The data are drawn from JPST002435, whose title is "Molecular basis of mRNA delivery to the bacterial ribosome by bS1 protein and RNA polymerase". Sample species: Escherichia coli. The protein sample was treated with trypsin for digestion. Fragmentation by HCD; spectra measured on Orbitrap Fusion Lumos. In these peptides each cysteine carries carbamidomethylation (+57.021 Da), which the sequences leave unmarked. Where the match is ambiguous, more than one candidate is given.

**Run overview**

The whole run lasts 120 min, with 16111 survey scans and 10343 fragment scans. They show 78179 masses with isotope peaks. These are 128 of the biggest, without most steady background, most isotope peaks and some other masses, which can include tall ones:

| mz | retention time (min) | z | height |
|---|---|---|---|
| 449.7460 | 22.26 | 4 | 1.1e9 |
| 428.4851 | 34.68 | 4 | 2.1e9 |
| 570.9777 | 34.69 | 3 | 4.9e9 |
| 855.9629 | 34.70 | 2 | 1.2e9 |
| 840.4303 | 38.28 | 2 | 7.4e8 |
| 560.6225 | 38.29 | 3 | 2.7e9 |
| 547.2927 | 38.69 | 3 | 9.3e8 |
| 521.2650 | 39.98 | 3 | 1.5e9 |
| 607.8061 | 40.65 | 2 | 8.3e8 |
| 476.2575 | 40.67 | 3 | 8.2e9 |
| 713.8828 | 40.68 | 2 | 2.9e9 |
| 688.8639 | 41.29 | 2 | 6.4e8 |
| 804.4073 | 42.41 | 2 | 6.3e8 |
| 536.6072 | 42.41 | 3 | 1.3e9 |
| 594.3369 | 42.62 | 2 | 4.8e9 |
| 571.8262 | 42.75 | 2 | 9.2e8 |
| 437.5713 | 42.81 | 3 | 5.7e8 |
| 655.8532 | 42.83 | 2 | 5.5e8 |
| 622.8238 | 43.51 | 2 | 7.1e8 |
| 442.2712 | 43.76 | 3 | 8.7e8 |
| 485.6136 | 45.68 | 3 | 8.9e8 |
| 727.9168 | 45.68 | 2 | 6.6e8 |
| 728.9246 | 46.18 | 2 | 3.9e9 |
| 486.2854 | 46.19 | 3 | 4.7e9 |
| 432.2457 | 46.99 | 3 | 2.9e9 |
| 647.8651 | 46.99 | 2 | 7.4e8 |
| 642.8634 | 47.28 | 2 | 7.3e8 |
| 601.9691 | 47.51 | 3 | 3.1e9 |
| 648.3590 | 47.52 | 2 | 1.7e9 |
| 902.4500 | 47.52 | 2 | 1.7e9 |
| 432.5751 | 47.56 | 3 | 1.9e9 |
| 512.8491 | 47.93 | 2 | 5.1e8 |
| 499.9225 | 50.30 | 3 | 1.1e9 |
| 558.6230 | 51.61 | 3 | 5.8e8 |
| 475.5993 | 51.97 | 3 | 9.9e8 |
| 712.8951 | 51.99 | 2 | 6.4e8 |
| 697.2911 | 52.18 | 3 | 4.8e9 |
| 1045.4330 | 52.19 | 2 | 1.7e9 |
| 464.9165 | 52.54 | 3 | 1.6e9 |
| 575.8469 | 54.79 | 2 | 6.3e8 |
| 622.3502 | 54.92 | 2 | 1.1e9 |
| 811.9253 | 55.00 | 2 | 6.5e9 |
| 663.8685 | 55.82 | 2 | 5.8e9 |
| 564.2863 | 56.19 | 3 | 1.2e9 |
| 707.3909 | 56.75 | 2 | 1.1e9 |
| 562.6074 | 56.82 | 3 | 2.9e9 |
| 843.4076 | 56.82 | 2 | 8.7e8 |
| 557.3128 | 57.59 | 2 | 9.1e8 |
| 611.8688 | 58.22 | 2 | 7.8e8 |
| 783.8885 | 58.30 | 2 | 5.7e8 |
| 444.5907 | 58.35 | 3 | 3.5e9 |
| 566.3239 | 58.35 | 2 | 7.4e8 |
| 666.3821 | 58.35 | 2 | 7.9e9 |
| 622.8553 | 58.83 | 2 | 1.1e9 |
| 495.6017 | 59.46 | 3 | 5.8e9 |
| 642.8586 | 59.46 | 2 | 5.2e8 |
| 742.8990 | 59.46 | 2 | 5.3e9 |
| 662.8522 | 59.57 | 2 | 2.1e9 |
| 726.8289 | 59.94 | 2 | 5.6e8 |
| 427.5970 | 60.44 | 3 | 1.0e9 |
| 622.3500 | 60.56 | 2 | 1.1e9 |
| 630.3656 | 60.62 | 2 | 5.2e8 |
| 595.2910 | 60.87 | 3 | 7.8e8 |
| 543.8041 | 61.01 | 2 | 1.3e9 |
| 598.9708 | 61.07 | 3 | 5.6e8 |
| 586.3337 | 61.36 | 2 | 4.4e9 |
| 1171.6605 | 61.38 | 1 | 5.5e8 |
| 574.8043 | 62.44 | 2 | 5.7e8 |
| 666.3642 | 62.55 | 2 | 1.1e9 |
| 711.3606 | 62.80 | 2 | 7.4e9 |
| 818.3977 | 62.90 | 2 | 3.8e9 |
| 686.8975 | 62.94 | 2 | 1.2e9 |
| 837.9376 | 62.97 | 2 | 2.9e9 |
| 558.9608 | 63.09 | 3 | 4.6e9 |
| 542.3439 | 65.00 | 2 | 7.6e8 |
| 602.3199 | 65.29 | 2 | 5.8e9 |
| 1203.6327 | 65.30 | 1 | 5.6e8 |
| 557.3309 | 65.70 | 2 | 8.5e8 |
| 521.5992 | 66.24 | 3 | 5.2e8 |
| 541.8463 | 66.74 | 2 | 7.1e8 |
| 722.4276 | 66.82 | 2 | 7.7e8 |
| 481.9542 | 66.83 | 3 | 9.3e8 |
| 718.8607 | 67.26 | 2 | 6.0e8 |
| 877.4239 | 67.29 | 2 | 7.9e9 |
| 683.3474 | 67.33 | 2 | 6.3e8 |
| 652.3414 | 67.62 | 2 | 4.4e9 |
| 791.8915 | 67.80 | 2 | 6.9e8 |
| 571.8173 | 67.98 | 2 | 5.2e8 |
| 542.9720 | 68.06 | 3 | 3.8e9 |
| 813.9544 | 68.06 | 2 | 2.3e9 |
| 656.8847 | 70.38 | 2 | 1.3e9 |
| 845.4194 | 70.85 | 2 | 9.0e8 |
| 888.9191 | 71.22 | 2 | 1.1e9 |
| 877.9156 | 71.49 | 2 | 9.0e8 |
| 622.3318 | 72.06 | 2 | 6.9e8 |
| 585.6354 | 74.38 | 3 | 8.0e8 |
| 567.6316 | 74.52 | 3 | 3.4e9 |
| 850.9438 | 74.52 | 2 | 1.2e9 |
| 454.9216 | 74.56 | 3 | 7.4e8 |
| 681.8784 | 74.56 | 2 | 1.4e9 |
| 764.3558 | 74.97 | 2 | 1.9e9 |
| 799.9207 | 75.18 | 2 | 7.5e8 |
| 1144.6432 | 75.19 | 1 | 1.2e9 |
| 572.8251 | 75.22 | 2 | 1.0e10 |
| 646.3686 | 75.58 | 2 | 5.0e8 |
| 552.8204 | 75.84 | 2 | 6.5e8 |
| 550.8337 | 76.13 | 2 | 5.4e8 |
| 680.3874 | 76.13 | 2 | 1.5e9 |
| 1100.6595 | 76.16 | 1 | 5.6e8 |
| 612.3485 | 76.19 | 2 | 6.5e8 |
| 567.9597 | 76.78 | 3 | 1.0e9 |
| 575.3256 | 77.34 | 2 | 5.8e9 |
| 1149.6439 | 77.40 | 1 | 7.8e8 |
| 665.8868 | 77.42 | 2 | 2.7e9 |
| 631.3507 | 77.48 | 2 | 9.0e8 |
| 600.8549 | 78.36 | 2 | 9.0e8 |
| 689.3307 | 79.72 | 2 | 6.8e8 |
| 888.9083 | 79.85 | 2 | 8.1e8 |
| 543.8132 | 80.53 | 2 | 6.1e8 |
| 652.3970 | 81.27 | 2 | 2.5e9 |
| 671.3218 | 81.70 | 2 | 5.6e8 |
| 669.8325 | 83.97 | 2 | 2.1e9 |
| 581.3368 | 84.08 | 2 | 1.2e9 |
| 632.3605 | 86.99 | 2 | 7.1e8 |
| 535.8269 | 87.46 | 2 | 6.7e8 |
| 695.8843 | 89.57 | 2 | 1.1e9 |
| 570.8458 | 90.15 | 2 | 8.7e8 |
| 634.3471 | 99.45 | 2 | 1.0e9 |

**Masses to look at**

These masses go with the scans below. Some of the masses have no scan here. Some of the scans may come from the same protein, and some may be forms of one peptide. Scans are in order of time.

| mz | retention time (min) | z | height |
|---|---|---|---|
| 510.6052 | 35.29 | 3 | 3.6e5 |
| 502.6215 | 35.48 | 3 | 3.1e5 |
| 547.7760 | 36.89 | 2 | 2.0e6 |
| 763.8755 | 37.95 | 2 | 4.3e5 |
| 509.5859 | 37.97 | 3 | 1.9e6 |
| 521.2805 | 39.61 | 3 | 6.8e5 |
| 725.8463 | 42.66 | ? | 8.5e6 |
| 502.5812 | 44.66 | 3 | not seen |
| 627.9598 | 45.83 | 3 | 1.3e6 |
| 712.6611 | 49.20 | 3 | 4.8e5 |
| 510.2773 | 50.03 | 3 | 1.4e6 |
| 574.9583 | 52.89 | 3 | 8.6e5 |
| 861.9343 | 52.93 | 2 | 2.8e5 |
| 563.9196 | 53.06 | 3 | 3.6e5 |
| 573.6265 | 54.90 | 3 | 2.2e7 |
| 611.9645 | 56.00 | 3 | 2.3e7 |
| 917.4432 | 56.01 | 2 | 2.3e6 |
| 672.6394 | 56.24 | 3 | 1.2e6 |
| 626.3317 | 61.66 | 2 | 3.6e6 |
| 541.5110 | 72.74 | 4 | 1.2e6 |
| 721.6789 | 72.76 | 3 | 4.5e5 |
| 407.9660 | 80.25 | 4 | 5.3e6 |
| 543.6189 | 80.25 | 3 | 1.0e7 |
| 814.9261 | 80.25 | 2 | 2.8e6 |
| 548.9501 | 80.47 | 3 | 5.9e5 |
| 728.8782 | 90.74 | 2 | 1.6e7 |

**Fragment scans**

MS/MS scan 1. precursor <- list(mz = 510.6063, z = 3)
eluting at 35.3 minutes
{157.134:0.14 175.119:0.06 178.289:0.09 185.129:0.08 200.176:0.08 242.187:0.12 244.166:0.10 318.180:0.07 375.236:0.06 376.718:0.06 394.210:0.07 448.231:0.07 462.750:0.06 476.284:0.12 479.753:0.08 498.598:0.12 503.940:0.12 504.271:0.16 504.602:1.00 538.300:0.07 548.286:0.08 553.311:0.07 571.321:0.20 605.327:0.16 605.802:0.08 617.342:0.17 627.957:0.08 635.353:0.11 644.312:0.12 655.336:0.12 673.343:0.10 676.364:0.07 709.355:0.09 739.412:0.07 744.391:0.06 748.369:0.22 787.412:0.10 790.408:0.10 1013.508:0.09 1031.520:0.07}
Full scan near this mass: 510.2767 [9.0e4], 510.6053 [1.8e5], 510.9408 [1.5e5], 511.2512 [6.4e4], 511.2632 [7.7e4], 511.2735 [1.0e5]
Assignment: LADKAPEST[Dehydrated]PTVYR [0.20]; alternatively LADKAPES[Dehydrated]TPTVYR [0.20]; alternatively something unlisted [0.60]
Annotation, assuming the first:
{157.134:0.14(a2) 175.119:0.06(y1) 178.289:0.09(none) 185.129:0.08(b2) 200.176:0.08(none) 242.187:0.12(none) 244.166:0.10(none) 318.180:0.07(y5^2) 375.236:0.06(none) 376.718:0.06(none) 394.210:0.07(y7-18^2) 448.231:0.07(b9^2) 462.750:0.06(none) 476.284:0.12(none) 479.753:0.08(none) 498.598:0.12(none) 503.940:0.12(none) 504.271:0.16(none) 504.602:1.00(precursor-18^3) 538.300:0.07(y4) 548.286:0.08(none) 553.311:0.07(none) 571.321:0.20(none) 605.327:0.16(none) 605.802:0.08(none) 617.342:0.17(y5-18) 627.957:0.08(none) 635.353:0.11(y5) 644.312:0.12(none) 655.336:0.12(none) 673.343:0.10(y12^2) 676.364:0.07(none) 709.355:0.09(none) 739.412:0.07(none) 744.391:0.06(none) 748.369:0.22(none) 787.412:0.10(y7-18) 790.408:0.10(none) 1013.508:0.09(y9-18) 1031.520:0.07(y9)}

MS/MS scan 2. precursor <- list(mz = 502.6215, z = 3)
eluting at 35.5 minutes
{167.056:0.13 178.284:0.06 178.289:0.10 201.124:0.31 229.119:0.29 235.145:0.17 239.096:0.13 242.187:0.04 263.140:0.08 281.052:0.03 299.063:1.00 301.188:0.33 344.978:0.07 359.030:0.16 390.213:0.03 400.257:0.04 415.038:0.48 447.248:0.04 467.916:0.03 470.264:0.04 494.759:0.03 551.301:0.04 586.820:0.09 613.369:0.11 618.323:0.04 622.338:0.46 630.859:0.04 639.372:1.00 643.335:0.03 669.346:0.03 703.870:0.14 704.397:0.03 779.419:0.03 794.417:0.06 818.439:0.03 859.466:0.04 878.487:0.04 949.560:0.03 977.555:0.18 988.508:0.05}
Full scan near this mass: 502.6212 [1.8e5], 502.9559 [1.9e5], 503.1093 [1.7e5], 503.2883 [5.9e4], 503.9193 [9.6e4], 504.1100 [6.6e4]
Assignment: VEPRPNTVNVVPGK [0.90]
Annotation:
{167.056:0.13(none) 178.284:0.06(none) 178.289:0.10(none) 201.124:0.31(a2) 229.119:0.29(b2) 235.145:0.17(none) 239.096:0.13(none) 242.187:0.04(none) 263.140:0.08(none) 281.052:0.03(none) 299.063:1.00(none) 301.188:0.33(y3) 344.978:0.07(none) 359.030:0.16(none) 390.213:0.03(none) 400.257:0.04(y4) 415.038:0.48(none) 447.248:0.04(b8^2) 467.916:0.03(none) 470.264:0.04(none) 494.759:0.03(none) 551.301:0.04(none) 586.820:0.09(none) 613.369:0.11(y6) 618.323:0.04(none) 622.338:0.46(none) 630.859:0.04(y12-17^2) 639.372:1.00(y12^2) 643.335:0.03(none) 669.346:0.03(none) 703.870:0.14(none) 704.397:0.03(none) 779.419:0.03(none) 794.417:0.06(b7) 818.439:0.03(none) 859.466:0.04(none) 878.487:0.04(none) 949.560:0.03(none) 977.555:0.18(none) 988.508:0.05(none)}

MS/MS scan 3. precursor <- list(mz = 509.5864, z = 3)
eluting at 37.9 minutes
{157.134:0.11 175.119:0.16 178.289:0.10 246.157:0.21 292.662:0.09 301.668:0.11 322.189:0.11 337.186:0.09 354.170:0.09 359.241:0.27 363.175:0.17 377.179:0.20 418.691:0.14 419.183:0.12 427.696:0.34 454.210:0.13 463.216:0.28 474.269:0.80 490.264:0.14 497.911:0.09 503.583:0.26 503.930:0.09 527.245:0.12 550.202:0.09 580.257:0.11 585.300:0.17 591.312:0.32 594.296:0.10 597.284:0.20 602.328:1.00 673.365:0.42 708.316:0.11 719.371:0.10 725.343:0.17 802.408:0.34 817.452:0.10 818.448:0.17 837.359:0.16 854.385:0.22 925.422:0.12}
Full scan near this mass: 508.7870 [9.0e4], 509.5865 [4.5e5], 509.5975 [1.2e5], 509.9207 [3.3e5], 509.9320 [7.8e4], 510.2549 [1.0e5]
Assignment: QMHSLQEAQDIAR [0.99]
Annotation:
{157.134:0.11(none) 175.119:0.16(y1) 178.289:0.10(none) 246.157:0.21(y2) 292.662:0.09(y5-18^2) 301.668:0.11(y5^2) 322.189:0.11(none) 337.186:0.09(y6^2) 354.170:0.09(b6-18^2) 359.241:0.27(y3) 363.175:0.17(b6^2) 377.179:0.20(none) 418.691:0.14(b7-18^2) 419.183:0.12(b7-17^2) 427.696:0.34(b7^2) 454.210:0.13(b8-18^2) 463.216:0.28(b8^2) 474.269:0.80(y4) 490.264:0.14(none) 497.911:0.09(none) 503.583:0.26(precursor-18^3) 503.930:0.09(none) 527.245:0.12(b9^2) 550.202:0.09(none) 580.257:0.11(b5-17) 585.300:0.17(y5-17) 591.312:0.32(none) 594.296:0.10(none) 597.284:0.20(b5) 602.328:1.00(y5) 673.365:0.42(y6) 708.316:0.11(b6-17) 719.371:0.10(none) 725.343:0.17(b6) 802.408:0.34(y7) 817.452:0.10(none) 818.448:0.17(none) 837.359:0.16(b7-17) 854.385:0.22(b7) 925.422:0.12(b8)}

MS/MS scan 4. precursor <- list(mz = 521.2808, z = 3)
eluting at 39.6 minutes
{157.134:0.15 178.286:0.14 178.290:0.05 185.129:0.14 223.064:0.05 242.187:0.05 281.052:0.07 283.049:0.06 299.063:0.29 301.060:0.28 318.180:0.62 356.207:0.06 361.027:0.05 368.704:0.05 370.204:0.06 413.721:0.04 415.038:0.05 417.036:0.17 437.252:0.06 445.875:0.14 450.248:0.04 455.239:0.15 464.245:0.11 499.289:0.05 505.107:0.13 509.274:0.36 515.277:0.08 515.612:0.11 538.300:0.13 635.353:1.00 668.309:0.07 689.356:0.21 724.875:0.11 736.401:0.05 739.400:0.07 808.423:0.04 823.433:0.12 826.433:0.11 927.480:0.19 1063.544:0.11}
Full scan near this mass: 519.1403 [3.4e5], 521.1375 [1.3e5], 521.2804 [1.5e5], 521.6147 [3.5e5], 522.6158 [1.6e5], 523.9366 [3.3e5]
Assignment: LADKAPE[Methyl]STPTVYR [0.90]
Annotation:
{157.134:0.15(a2) 178.286:0.14(none) 178.290:0.05(none) 185.129:0.14(b2) 223.064:0.05(none) 242.187:0.05(none) 281.052:0.07(none) 283.049:0.06(none) 299.063:0.29(none) 301.060:0.28(none) 318.180:0.62(y5^2) 356.207:0.06(none) 361.027:0.05(none) 368.704:0.05(y6^2) 370.204:0.06(b7^2) 413.721:0.04(b8^2) 415.038:0.05(none) 417.036:0.17(none) 437.252:0.06(y3) 445.875:0.14(none) 450.248:0.04(none) 455.239:0.15(b9-18^2) 464.245:0.11(b9^2) 499.289:0.05(b5) 505.107:0.13(none) 509.274:0.36(none) 515.277:0.08(precursor-18^3) 515.612:0.11(precursor-18^3 M+1) 538.300:0.13(y4) 635.353:1.00(y5) 668.309:0.07(none) 689.356:0.21(y12^2) 724.875:0.11(y13^2) 736.401:0.05(y6) 739.400:0.07(b7) 808.423:0.04(b8-18) 823.433:0.12(y7) 826.433:0.11(b8) 927.480:0.19(b9) 1063.544:0.11(y9)}

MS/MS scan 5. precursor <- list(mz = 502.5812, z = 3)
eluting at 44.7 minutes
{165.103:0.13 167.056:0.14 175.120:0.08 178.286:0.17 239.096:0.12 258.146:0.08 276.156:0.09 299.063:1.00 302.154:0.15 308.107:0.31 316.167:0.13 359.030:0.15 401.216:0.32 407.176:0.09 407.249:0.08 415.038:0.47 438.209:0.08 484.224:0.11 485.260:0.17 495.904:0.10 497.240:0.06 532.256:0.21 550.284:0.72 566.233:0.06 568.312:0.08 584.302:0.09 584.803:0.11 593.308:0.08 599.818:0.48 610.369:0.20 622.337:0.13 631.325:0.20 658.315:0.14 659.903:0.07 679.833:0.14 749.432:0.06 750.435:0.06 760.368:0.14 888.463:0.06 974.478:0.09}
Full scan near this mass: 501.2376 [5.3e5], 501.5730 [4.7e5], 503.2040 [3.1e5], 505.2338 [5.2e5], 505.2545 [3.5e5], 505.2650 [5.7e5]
Assignment: FCVPNKEVMPER [0.99]
Annotation:
{165.103:0.13(none) 167.056:0.14(none) 175.120:0.08(y1) 178.286:0.17(none) 239.096:0.12(none) 258.146:0.08(internal-KE) 276.156:0.09(none) 299.063:1.00(none) 302.154:0.15(none) 308.107:0.31(b2) 316.167:0.13(y5^2) 359.030:0.15(none) 401.216:0.32(y3) 407.176:0.09(b3) 407.249:0.08(none) 415.038:0.47(none) 438.209:0.08(b7^2) 484.224:0.11(none) 485.260:0.17(none) 495.904:0.10(none) 497.240:0.06(none) 532.256:0.21(y4) 550.284:0.72(y9^2) 566.233:0.06(none) 568.312:0.08(internal-PNKEV) 584.302:0.09(none) 584.803:0.11(none) 593.308:0.08(none) 599.818:0.48(y10^2) 610.369:0.20(none) 622.337:0.13(none) 631.325:0.20(y5) 658.315:0.14(none) 659.903:0.07(none) 679.833:0.14(y11^2) 749.432:0.06(none) 750.435:0.06(none) 760.368:0.14(y6) 888.463:0.06(y7) 974.478:0.09(b8)}

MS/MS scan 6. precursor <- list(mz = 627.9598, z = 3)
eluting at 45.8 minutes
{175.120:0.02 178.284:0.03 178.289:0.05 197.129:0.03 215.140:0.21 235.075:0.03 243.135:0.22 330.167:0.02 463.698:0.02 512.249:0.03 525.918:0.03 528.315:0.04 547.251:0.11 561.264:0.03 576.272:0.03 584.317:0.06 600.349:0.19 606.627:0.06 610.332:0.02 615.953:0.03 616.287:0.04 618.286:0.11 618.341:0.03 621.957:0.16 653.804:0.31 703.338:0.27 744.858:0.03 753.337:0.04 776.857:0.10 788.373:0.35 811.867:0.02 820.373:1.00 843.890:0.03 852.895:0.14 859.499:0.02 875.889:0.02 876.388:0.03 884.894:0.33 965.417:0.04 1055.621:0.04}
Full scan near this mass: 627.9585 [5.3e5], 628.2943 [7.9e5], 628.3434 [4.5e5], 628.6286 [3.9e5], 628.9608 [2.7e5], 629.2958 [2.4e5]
Assignment: IESM[Oxidation]VANRPDW[Dioxidation]CISR [0.85]; alternatively something unlisted [0.15]
Annotation:
{175.120:0.02(y1) 178.284:0.03(none) 178.289:0.05(none) 197.129:0.03(none) 215.140:0.21(a2) 235.075:0.03(internal-SM[Oxidation]) 243.135:0.22(b2) 330.167:0.02(b3) 463.698:0.02(none) 512.249:0.03(none) 525.918:0.03(none) 528.315:0.04(none) 547.251:0.11(y13^3) 561.264:0.03(y8^2) 576.272:0.03(b5) 584.317:0.06(none) 600.349:0.19(none) 606.627:0.06(precursor-64^3) 610.332:0.02(none) 615.953:0.03(none) 616.287:0.04(none) 618.286:0.11(y9^2) 618.341:0.03(none) 621.957:0.16(precursor-18^3) 653.804:0.31(y10^2) 703.338:0.27(y11^2) 744.858:0.03(y12-64^2) 753.337:0.04(y5) 776.857:0.10(y12^2) 788.373:0.35(y13-64^2) 811.867:0.02(y13-17^2) 820.373:1.00(y13^2) 843.890:0.03(none) 852.895:0.14(y14-64^2) 859.499:0.02(none) 875.889:0.02(y14-18^2) 876.388:0.03(y14-17^2) 884.894:0.33(y14^2) 965.417:0.04(y7) 1055.621:0.04(none)}

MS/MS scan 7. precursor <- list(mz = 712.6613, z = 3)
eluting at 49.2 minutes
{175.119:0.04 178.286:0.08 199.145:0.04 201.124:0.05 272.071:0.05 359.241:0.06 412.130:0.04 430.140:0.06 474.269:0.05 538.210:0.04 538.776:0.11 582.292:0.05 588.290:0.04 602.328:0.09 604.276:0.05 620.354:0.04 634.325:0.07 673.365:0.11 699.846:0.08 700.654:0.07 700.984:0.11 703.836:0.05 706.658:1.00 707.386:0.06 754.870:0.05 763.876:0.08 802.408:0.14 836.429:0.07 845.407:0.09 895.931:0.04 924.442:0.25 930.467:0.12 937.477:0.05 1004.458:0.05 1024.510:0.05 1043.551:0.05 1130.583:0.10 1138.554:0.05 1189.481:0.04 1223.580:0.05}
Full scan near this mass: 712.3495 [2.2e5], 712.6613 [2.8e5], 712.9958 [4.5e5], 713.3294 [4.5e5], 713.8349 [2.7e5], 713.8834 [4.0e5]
Against scan 3, this peptide measures about 609.22 Da heavier. Shared peaks include scan 3's y1, y3, y4, y5, y6 and y7.
Assignment: QCGTYQMHSLQEAQDIAR [0.99]
Annotation:
{175.119:0.04(y1) 178.286:0.08(none) 199.145:0.04(none) 201.124:0.05(internal-SL) 272.071:0.05(b2-17) 359.241:0.06(y3) 412.130:0.04(none) 430.140:0.06(b4-17) 474.269:0.05(y4) 538.210:0.04(b9-18^2) 538.776:0.11(none) 582.292:0.05(none) 588.290:0.04(none) 602.328:0.09(y5) 604.276:0.05(none) 620.354:0.04(none) 634.325:0.07(y11^2) 673.365:0.11(y6) 699.846:0.08(y12^2) 700.654:0.07(none) 700.984:0.11(none) 703.836:0.05(none) 706.658:1.00(precursor-18^3) 707.386:0.06(none) 754.870:0.05(y13-18^2) 763.876:0.08(y13^2) 802.408:0.14(y7) 836.429:0.07(none) 845.407:0.09(y14^2) 895.931:0.04(y15^2) 924.442:0.25(y16^2) 930.467:0.12(y8) 937.477:0.05(none) 1004.458:0.05(y17^2) 1024.510:0.05(none) 1043.551:0.05(y9) 1130.583:0.10(y10) 1138.554:0.05(none) 1189.481:0.04(b10-17) 1223.580:0.05(none)}

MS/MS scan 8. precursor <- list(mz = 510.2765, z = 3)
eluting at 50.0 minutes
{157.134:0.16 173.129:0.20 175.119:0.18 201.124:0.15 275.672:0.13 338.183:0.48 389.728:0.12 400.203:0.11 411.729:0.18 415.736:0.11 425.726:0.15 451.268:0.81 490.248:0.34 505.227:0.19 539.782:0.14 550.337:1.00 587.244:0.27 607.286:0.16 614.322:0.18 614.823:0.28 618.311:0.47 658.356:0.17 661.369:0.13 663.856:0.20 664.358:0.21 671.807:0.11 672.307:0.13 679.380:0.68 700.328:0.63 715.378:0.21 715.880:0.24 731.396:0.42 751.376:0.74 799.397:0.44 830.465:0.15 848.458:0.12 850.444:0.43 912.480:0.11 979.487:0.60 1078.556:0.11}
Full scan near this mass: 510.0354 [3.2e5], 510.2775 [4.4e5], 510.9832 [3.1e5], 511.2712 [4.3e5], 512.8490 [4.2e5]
Assignment: VNIHTGEVEVIYR [0.99]
Annotation:
{157.134:0.16(none) 173.129:0.20(none) 175.119:0.18(y1) 201.124:0.15(none) 275.672:0.13(y4^2) 338.183:0.48(y2) 389.728:0.12(y6^2) 400.203:0.11(none) 411.729:0.18(none) 415.736:0.11(none) 425.726:0.15(b8^2) 451.268:0.81(y3) 490.248:0.34(b9^2) 505.227:0.19(none) 539.782:0.14(b10^2) 550.337:1.00(y4) 587.244:0.27(none) 607.286:0.16(none) 614.322:0.18(none) 614.823:0.28(none) 618.311:0.47(none) 658.356:0.17(y11^2) 661.369:0.13(y5-18) 663.856:0.20(none) 664.358:0.21(none) 671.807:0.11(none) 672.307:0.13(none) 679.380:0.68(y5) 700.328:0.63(none) 715.378:0.21(y12^2) 715.880:0.24(y12^2 M+1) 731.396:0.42(none) 751.376:0.74(b7) 799.397:0.44(none) 830.465:0.15(none) 848.458:0.12(none) 850.444:0.43(b8) 912.480:0.11(none) 979.487:0.60(b9) 1078.556:0.11(b10)}
Probably mixed in: REEDGIVLIDQDK, charge 3, m/z 510.60; its peaks: y4 505.227, b5 587.244, y5 618.311, b6 700.328, y6 731.396, b7 799.397, y7 830.465, b8 912.480

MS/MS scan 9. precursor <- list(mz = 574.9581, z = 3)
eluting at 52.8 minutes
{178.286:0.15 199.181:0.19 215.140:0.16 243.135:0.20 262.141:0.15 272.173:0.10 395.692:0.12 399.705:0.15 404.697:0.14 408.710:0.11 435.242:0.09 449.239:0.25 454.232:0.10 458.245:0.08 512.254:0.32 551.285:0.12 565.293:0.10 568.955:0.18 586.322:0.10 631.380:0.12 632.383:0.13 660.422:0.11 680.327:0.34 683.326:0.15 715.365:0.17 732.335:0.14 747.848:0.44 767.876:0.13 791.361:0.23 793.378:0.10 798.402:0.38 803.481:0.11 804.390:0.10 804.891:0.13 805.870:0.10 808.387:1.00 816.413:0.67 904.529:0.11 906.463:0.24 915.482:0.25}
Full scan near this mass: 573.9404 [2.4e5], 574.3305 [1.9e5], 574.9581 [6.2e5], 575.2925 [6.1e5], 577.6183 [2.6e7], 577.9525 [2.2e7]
Assignment: KLNTEETVQEW[Trp->Kynurenin]VDK [0.85]; alternatively something unlisted [0.15]
Annotation:
{178.286:0.15(none) 199.181:0.19(none) 215.140:0.16(none) 243.135:0.20(none) 262.141:0.15(y2) 272.173:0.10(none) 395.692:0.12(y6-18^2) 399.705:0.15(b7-18^2) 404.697:0.14(y6^2) 408.710:0.11(b7^2) 435.242:0.09(none) 449.239:0.25(b8-18^2) 454.232:0.10(y7^2) 458.245:0.08(b8^2) 512.254:0.32(none) 551.285:0.12(y4) 565.293:0.10(none) 568.955:0.18(precursor-18^3) 586.322:0.10(b5) 631.380:0.12(none) 632.383:0.13(none) 660.422:0.11(none) 680.327:0.34(y5) 683.326:0.15(none) 715.365:0.17(b6) 732.335:0.14(y12-18^2) 747.848:0.44(none) 767.876:0.13(none) 791.361:0.23(y6-17) 793.378:0.10(none) 798.402:0.38(b7-18) 803.481:0.11(none) 804.390:0.10(none) 804.891:0.13(none) 805.870:0.10(none) 808.387:1.00(y6) 816.413:0.67(b7) 904.529:0.11(none) 906.463:0.24(none) 915.482:0.25(b8)}

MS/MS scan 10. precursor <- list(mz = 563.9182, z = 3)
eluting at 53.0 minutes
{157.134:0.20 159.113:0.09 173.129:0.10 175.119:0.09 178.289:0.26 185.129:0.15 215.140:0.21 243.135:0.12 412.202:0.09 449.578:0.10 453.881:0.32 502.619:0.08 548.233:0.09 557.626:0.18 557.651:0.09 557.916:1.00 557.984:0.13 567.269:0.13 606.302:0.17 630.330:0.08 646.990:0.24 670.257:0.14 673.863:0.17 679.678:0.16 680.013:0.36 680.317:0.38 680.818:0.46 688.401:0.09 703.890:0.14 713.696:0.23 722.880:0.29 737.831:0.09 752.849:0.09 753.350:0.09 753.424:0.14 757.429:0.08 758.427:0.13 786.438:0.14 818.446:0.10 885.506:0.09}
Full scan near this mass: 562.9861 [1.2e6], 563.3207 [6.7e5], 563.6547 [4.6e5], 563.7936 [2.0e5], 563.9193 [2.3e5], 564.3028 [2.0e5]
Assignment: QSDPEYFFKEEDR [0.99]
Annotation:
{157.134:0.20(none) 159.113:0.09(none) 173.129:0.10(none) 175.119:0.09(y1) 178.289:0.26(none) 185.129:0.15(none) 215.140:0.21(none) 243.135:0.12(none) 412.202:0.09(y6^2) 449.578:0.10(none) 453.881:0.32(y10^3) 502.619:0.08(none) 548.233:0.09(y4) 557.626:0.18(none) 557.651:0.09(none) 557.916:1.00(precursor-18^3) 557.984:0.13(none) 567.269:0.13(y8^2) 606.302:0.17(none) 630.330:0.08(none) 646.990:0.24(none) 670.257:0.14(none) 673.863:0.17(none) 679.678:0.16(none) 680.013:0.36(none) 680.317:0.38(y10^2) 680.818:0.46(y10^2 M+1) 688.401:0.09(none) 703.890:0.14(none) 713.696:0.23(none) 722.880:0.29(none) 737.831:0.09(y11^2) 752.849:0.09(none) 753.350:0.09(none) 753.424:0.14(none) 757.429:0.08(none) 758.427:0.13(none) 786.438:0.14(none) 818.446:0.10(none) 885.506:0.09(none)}

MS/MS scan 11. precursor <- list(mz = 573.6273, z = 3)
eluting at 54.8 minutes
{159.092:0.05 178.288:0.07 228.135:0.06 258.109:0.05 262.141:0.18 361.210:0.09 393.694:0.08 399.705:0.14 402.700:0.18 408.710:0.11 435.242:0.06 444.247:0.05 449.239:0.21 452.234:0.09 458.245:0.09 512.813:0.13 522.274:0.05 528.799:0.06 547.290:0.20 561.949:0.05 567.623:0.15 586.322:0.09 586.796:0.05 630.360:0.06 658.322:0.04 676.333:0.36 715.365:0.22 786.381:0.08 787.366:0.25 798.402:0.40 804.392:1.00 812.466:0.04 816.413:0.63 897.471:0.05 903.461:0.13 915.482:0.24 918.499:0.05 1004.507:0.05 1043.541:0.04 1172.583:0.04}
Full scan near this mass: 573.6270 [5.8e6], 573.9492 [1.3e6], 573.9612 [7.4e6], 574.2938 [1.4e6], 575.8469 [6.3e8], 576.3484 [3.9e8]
Relative to scan 9, this peptide measures about 3.99 Da lighter. Shared peaks include scan 9's b5, b6, b7, b7^2, b8, b8^2 and y2. Moved by the same mass, divided by the ion's charge: scan 9's y4 to 547.290, y5 to 676.333, y6 to 804.392, y6^2 to 402.700, y7^2 to 452.234.
Assignment: KLNTEETVQEWVDK [0.99]
Annotation:
{159.092:0.05(imm. W) 178.288:0.07(none) 228.135:0.06(internal-LN) 258.109:0.05(internal-QE) 262.141:0.18(y2) 361.210:0.09(y3) 393.694:0.08(y6-18^2) 399.705:0.14(b7-18^2) 402.700:0.18(y6^2) 408.710:0.11(b7^2) 435.242:0.06(none) 444.247:0.05(none) 449.239:0.21(b8-18^2) 452.234:0.09(y7^2) 458.245:0.09(b8^2) 512.813:0.13(none) 522.274:0.05(b9^2) 528.799:0.06(none) 547.290:0.20(y4) 561.949:0.05(none) 567.623:0.15(precursor-18^3) 586.322:0.09(b5) 586.796:0.05(b10^2) 630.360:0.06(none) 658.322:0.04(y5-18) 676.333:0.36(y5) 715.365:0.22(b6) 786.381:0.08(y6-18) 787.366:0.25(y6-17) 798.402:0.40(b7-18) 804.392:1.00(y6) 812.466:0.04(none) 816.413:0.63(b7) 897.471:0.05(b8-18) 903.461:0.13(y7) 915.482:0.24(b8) 918.499:0.05(none) 1004.507:0.05(y8) 1043.541:0.04(b9) 1172.583:0.04(b10)}

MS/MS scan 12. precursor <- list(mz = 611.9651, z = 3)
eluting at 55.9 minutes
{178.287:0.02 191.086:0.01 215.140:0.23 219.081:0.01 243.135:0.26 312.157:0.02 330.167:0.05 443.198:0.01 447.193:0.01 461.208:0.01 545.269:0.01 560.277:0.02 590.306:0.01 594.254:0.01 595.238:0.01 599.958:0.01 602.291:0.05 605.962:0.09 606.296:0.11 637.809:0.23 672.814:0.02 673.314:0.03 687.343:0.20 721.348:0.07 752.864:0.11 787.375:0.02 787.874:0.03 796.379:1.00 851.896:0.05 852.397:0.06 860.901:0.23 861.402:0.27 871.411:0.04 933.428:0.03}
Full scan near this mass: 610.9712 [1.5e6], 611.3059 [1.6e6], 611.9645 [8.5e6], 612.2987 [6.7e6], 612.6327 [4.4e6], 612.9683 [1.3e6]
Against scan 6, the neutral mass is about 47.98 Da lighter. Recurring here: that scan's b2 and b3. Moved by the same mass, divided by the ion's charge: scan 6's y12^2 to 752.864, y13^2 to 796.379, y14^2 to 860.901.
Assignment: IESMVANRPDWCISR [0.99]
Annotation:
{178.287:0.02(none) 191.086:0.01(internal-SM-28) 215.140:0.23(a2) 219.081:0.01(internal-SM) 243.135:0.26(b2) 312.157:0.02(b3-18) 330.167:0.05(b3) 443.198:0.01(b4-18) 447.193:0.01(internal-ESMV) 461.208:0.01(b4) 545.269:0.01(y8^2) 560.277:0.02(b5) 590.306:0.01(none) 594.254:0.01(none) 595.238:0.01(none) 599.958:0.01(none) 602.291:0.05(y9^2) 605.962:0.09(precursor-18^3) 606.296:0.11(precursor-18^3 M+1) 637.809:0.23(y10^2) 672.814:0.02(none) 673.314:0.03(none) 687.343:0.20(y11^2) 721.348:0.07(y5) 752.864:0.11(y12^2) 787.375:0.02(y13-18^2) 787.874:0.03(y13-17^2) 796.379:1.00(y13^2) 851.896:0.05(y14-18^2) 852.397:0.06(y14-18^2 M+1) 860.901:0.23(y14^2) 861.402:0.27(y14^2 M+1) 871.411:0.04(none) 933.428:0.03(y7)}

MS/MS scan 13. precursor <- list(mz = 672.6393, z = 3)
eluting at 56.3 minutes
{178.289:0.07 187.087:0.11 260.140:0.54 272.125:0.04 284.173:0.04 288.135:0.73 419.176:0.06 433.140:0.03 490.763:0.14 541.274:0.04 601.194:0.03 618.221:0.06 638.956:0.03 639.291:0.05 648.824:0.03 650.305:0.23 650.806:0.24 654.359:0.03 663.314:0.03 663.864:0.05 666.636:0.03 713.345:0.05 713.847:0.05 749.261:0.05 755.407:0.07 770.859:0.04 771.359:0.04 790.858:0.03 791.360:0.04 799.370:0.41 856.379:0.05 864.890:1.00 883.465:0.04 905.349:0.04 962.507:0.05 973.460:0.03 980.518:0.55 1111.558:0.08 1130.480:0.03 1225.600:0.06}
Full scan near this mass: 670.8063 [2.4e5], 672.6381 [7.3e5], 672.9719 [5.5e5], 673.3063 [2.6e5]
Assignment: TWMGDEANMPQTLQEHK [0.99]
Annotation:
{178.289:0.07(none) 187.087:0.11(none) 260.140:0.54(a2) 272.125:0.04(none) 284.173:0.04(y2) 288.135:0.73(b2) 419.176:0.06(b3) 433.140:0.03(internal-MGDE) 490.763:0.14(y8^2) 541.274:0.04(y4) 601.194:0.03(none) 618.221:0.06(none) 638.956:0.03(y16^3) 639.291:0.05(y16^3 M+1) 648.824:0.03(y11^2) 650.305:0.23(none) 650.806:0.24(none) 654.359:0.03(y5) 663.314:0.03(none) 663.864:0.05(none) 666.636:0.03(precursor-18^3) 713.345:0.05(y12^2) 713.847:0.05(y12^2 M+1) 749.261:0.05(none) 755.407:0.07(y6) 770.859:0.04(y13^2) 771.359:0.04(y13^2 M+1) 790.858:0.03(y14-17^2) 791.360:0.04(y14-17^2 M+1) 799.370:0.41(y14^2) 856.379:0.05(y15-17^2) 864.890:1.00(y15^2) 883.465:0.04(y7) 905.349:0.04(b8) 962.507:0.05(y8-18) 973.460:0.03(none) 980.518:0.55(y8) 1111.558:0.08(y9) 1130.480:0.03(none) 1225.600:0.06(y10)}

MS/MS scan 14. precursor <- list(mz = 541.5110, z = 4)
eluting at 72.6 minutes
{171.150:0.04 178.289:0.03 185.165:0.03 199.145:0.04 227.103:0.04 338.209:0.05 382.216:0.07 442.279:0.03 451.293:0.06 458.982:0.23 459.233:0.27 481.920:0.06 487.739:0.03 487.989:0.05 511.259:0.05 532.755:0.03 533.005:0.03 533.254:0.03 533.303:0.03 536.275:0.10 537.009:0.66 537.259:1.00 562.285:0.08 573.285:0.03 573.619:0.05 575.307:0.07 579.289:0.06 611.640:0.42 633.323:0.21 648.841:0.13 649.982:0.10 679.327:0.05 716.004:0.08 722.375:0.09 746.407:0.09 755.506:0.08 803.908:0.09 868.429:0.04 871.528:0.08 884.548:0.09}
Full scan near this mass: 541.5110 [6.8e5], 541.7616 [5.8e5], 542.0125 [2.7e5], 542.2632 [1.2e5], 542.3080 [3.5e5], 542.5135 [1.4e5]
Compared with scan 10, the neutral mass is about 473.28 Da heavier. Moved by the same mass, divided by the ion's charge: that scan's y6^2 to 648.841 (y10^2 here), y8^2 to 803.908 (y12^2 here), y10^3 to 611.640 (y14^3 here).
Assignment: QSDPEYFFKEEDRLFGR [0.99]
Annotation:
{171.150:0.04(none) 178.289:0.03(none) 185.165:0.03(none) 199.145:0.04(none) 227.103:0.04(internal-PE) 338.209:0.05(none) 382.216:0.07(y6^2) 442.279:0.03(none) 451.293:0.06(none) 458.982:0.23(y14^4) 459.233:0.27(y14^4 M+1) 481.920:0.06(y11^3) 487.739:0.03(y15^4) 487.989:0.05(y15^4 M+1) 511.259:0.05(y8^2) 532.755:0.03(none) 533.005:0.03(none) 533.254:0.03(none) 533.303:0.03(none) 536.275:0.10(y12^3) 537.009:0.66(precursor-18^4) 537.259:1.00(precursor-17^4) 562.285:0.08(none) 573.285:0.03(none) 573.619:0.05(none) 575.307:0.07(y9^2) 579.289:0.06(y13^3) 611.640:0.42(y14^3) 633.323:0.21(none) 648.841:0.13(y10^2) 649.982:0.10(y15^3) 679.327:0.05(none) 716.004:0.08(none) 722.375:0.09(y11^2) 746.407:0.09(none) 755.506:0.08(none) 803.908:0.09(y12^2) 868.429:0.04(y13^2) 871.528:0.08(none) 884.548:0.09(none)}

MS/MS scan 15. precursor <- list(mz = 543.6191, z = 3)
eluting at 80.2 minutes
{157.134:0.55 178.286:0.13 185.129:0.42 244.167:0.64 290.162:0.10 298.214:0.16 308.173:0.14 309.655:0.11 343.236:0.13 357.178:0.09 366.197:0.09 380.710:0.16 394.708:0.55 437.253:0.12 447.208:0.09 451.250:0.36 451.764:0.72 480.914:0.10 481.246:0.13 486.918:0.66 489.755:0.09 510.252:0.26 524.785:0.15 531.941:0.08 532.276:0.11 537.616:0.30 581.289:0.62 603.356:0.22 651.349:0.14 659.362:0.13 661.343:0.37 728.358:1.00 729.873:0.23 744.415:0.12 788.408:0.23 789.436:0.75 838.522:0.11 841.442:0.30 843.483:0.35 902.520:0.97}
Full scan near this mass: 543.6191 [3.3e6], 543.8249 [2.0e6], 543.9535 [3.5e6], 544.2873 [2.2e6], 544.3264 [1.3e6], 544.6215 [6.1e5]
Assignment: GIHTLEHLFAGFMR [0.99]
Annotation:
{157.134:0.55(none) 178.286:0.13(none) 185.129:0.42(none) 244.167:0.64(none) 290.162:0.10(b3-18) 298.214:0.16(none) 308.173:0.14(b3) 309.655:0.11(none) 343.236:0.13(none) 357.178:0.09(none) 366.197:0.09(none) 380.710:0.16(none) 394.708:0.55(b7^2) 437.253:0.12(none) 447.208:0.09(none) 451.250:0.36(b8^2) 451.764:0.72(none) 480.914:0.10(none) 481.246:0.13(y8-17^2) 486.918:0.66(y12^3) 489.755:0.09(y8^2) 510.252:0.26(y4) 524.785:0.15(b9^2) 531.941:0.08(none) 532.276:0.11(none) 537.616:0.30(precursor-18^3) 581.289:0.62(y5) 603.356:0.22(none) 651.349:0.14(b6) 659.362:0.13(none) 661.343:0.37(y11^2) 728.358:1.00(y6) 729.873:0.23(y12^2) 744.415:0.12(none) 788.408:0.23(b7) 789.436:0.75(none) 838.522:0.11(none) 841.442:0.30(y7) 843.483:0.35(none) 902.520:0.97(none)}

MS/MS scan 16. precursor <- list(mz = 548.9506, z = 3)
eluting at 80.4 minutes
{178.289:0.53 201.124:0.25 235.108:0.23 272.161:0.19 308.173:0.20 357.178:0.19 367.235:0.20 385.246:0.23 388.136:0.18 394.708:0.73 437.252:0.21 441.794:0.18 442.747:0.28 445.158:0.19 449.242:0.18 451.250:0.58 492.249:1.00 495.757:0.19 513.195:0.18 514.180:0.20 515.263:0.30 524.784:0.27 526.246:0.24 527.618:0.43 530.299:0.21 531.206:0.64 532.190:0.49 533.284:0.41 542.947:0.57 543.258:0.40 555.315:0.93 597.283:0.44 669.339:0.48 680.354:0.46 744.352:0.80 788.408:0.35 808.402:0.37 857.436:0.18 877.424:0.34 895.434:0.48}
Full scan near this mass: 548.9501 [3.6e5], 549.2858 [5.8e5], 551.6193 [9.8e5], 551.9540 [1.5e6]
Against scan 15, this peptide measures about 15.99 Da heavier. Shared peaks include scan 15's b3, b7, b7^2, b8^2 and b9^2. Shifted by that mass, divided by the ion's charge: that scan's y4 to 526.246, y5 to 597.283, y6 to 744.352, y7 to 857.436, y11^2 to 669.339.
Assignment: GIHTLEHLFAGFM[Oxidation]R [0.90]
Annotation:
{178.289:0.53(none) 201.124:0.25(none) 235.108:0.23(none) 272.161:0.19(none) 308.173:0.20(b3) 357.178:0.19(none) 367.235:0.20(none) 385.246:0.23(none) 388.136:0.18(none) 394.708:0.73(b7^2) 437.252:0.21(none) 441.794:0.18(none) 442.747:0.28(none) 445.158:0.19(none) 449.242:0.18(none) 451.250:0.58(b8^2) 492.249:1.00(y12^3) 495.757:0.19(none) 513.195:0.18(none) 514.180:0.20(none) 515.263:0.30(none) 524.784:0.27(b9^2) 526.246:0.24(y4) 527.618:0.43(precursor-64^3) 530.299:0.21(none) 531.206:0.64(none) 532.190:0.49(none) 533.284:0.41(y5-64) 542.947:0.57(precursor-18^3) 543.258:0.40(none) 555.315:0.93(none) 597.283:0.44(y5) 669.339:0.48(y11^2) 680.354:0.46(y6-64) 744.352:0.80(y6) 788.408:0.35(b7) 808.402:0.37(none) 857.436:0.18(y7) 877.424:0.34(none) 895.434:0.48(none)}

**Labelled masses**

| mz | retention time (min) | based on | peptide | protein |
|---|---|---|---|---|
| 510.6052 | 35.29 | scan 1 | LADKAPEST[Dehydrated]PTVYR (only a guess) | deoA, if the peptide is right |
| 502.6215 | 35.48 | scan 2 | VEPRPNTVNVVPGK | allC |
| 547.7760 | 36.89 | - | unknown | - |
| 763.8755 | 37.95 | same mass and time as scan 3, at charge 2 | QMHSLQEAQDIAR | luxS |
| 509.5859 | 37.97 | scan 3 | QMHSLQEAQDIAR | luxS |
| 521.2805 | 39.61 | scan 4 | LADKAPE[Methyl]STPTVYR | deoA |
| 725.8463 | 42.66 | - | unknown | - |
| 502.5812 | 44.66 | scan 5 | FCVPNKEVMPER | luxS |
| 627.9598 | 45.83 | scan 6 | IESM[Oxidation]VANRPDW[Dioxidation]CISR | ileS |
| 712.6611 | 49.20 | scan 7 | QCGTYQMHSLQEAQDIAR | luxS |
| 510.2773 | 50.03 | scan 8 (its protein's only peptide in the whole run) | VNIHTGEVEVIYR | yidR (rests on one peptide) |
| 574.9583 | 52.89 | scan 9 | KLNTEETVQEW[Trp->Kynurenin]VDK | tyrS |
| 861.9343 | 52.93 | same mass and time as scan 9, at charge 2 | KLNTEETVQEW[Trp->Kynurenin]VDK | tyrS |
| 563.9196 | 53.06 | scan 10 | QSDPEYFFKEEDR | tyrS |
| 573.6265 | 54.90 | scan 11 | KLNTEETVQEWVDK | tyrS |
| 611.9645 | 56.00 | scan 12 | IESMVANRPDWCISR | ileS |
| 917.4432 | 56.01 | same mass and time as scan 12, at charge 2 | IESMVANRPDWCISR | ileS |
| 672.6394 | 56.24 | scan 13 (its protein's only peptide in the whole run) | TWMGDEANMPQTLQEHK | dgoR (rests on one peptide) |
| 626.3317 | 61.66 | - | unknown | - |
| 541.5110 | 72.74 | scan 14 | QSDPEYFFKEEDRLFGR | tyrS |
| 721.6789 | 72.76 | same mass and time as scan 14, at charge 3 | QSDPEYFFKEEDRLFGR | tyrS |
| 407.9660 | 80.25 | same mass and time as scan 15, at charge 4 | GIHTLEHLFAGFMR | luxS |
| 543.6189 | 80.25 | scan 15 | GIHTLEHLFAGFMR | luxS |
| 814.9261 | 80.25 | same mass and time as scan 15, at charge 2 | GIHTLEHLFAGFMR | luxS |
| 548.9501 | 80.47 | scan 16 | GIHTLEHLFAGFM[Oxidation]R | luxS |
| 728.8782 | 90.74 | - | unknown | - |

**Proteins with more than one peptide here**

- Scans 3, 5, 7, 15 and 16: 4 peptides of S-ribosylhomocysteine lyase (luxS, Q8X902). These scans cover residues 40-65 and 127-144 of its 171 residues.
- Scans 9, 10, 11 and 14: 3 peptides of Tyrosine--tRNA ligase (tyrS, P0AGK0). These scans cover residues 90-103 and 391-407 of its 424 residues.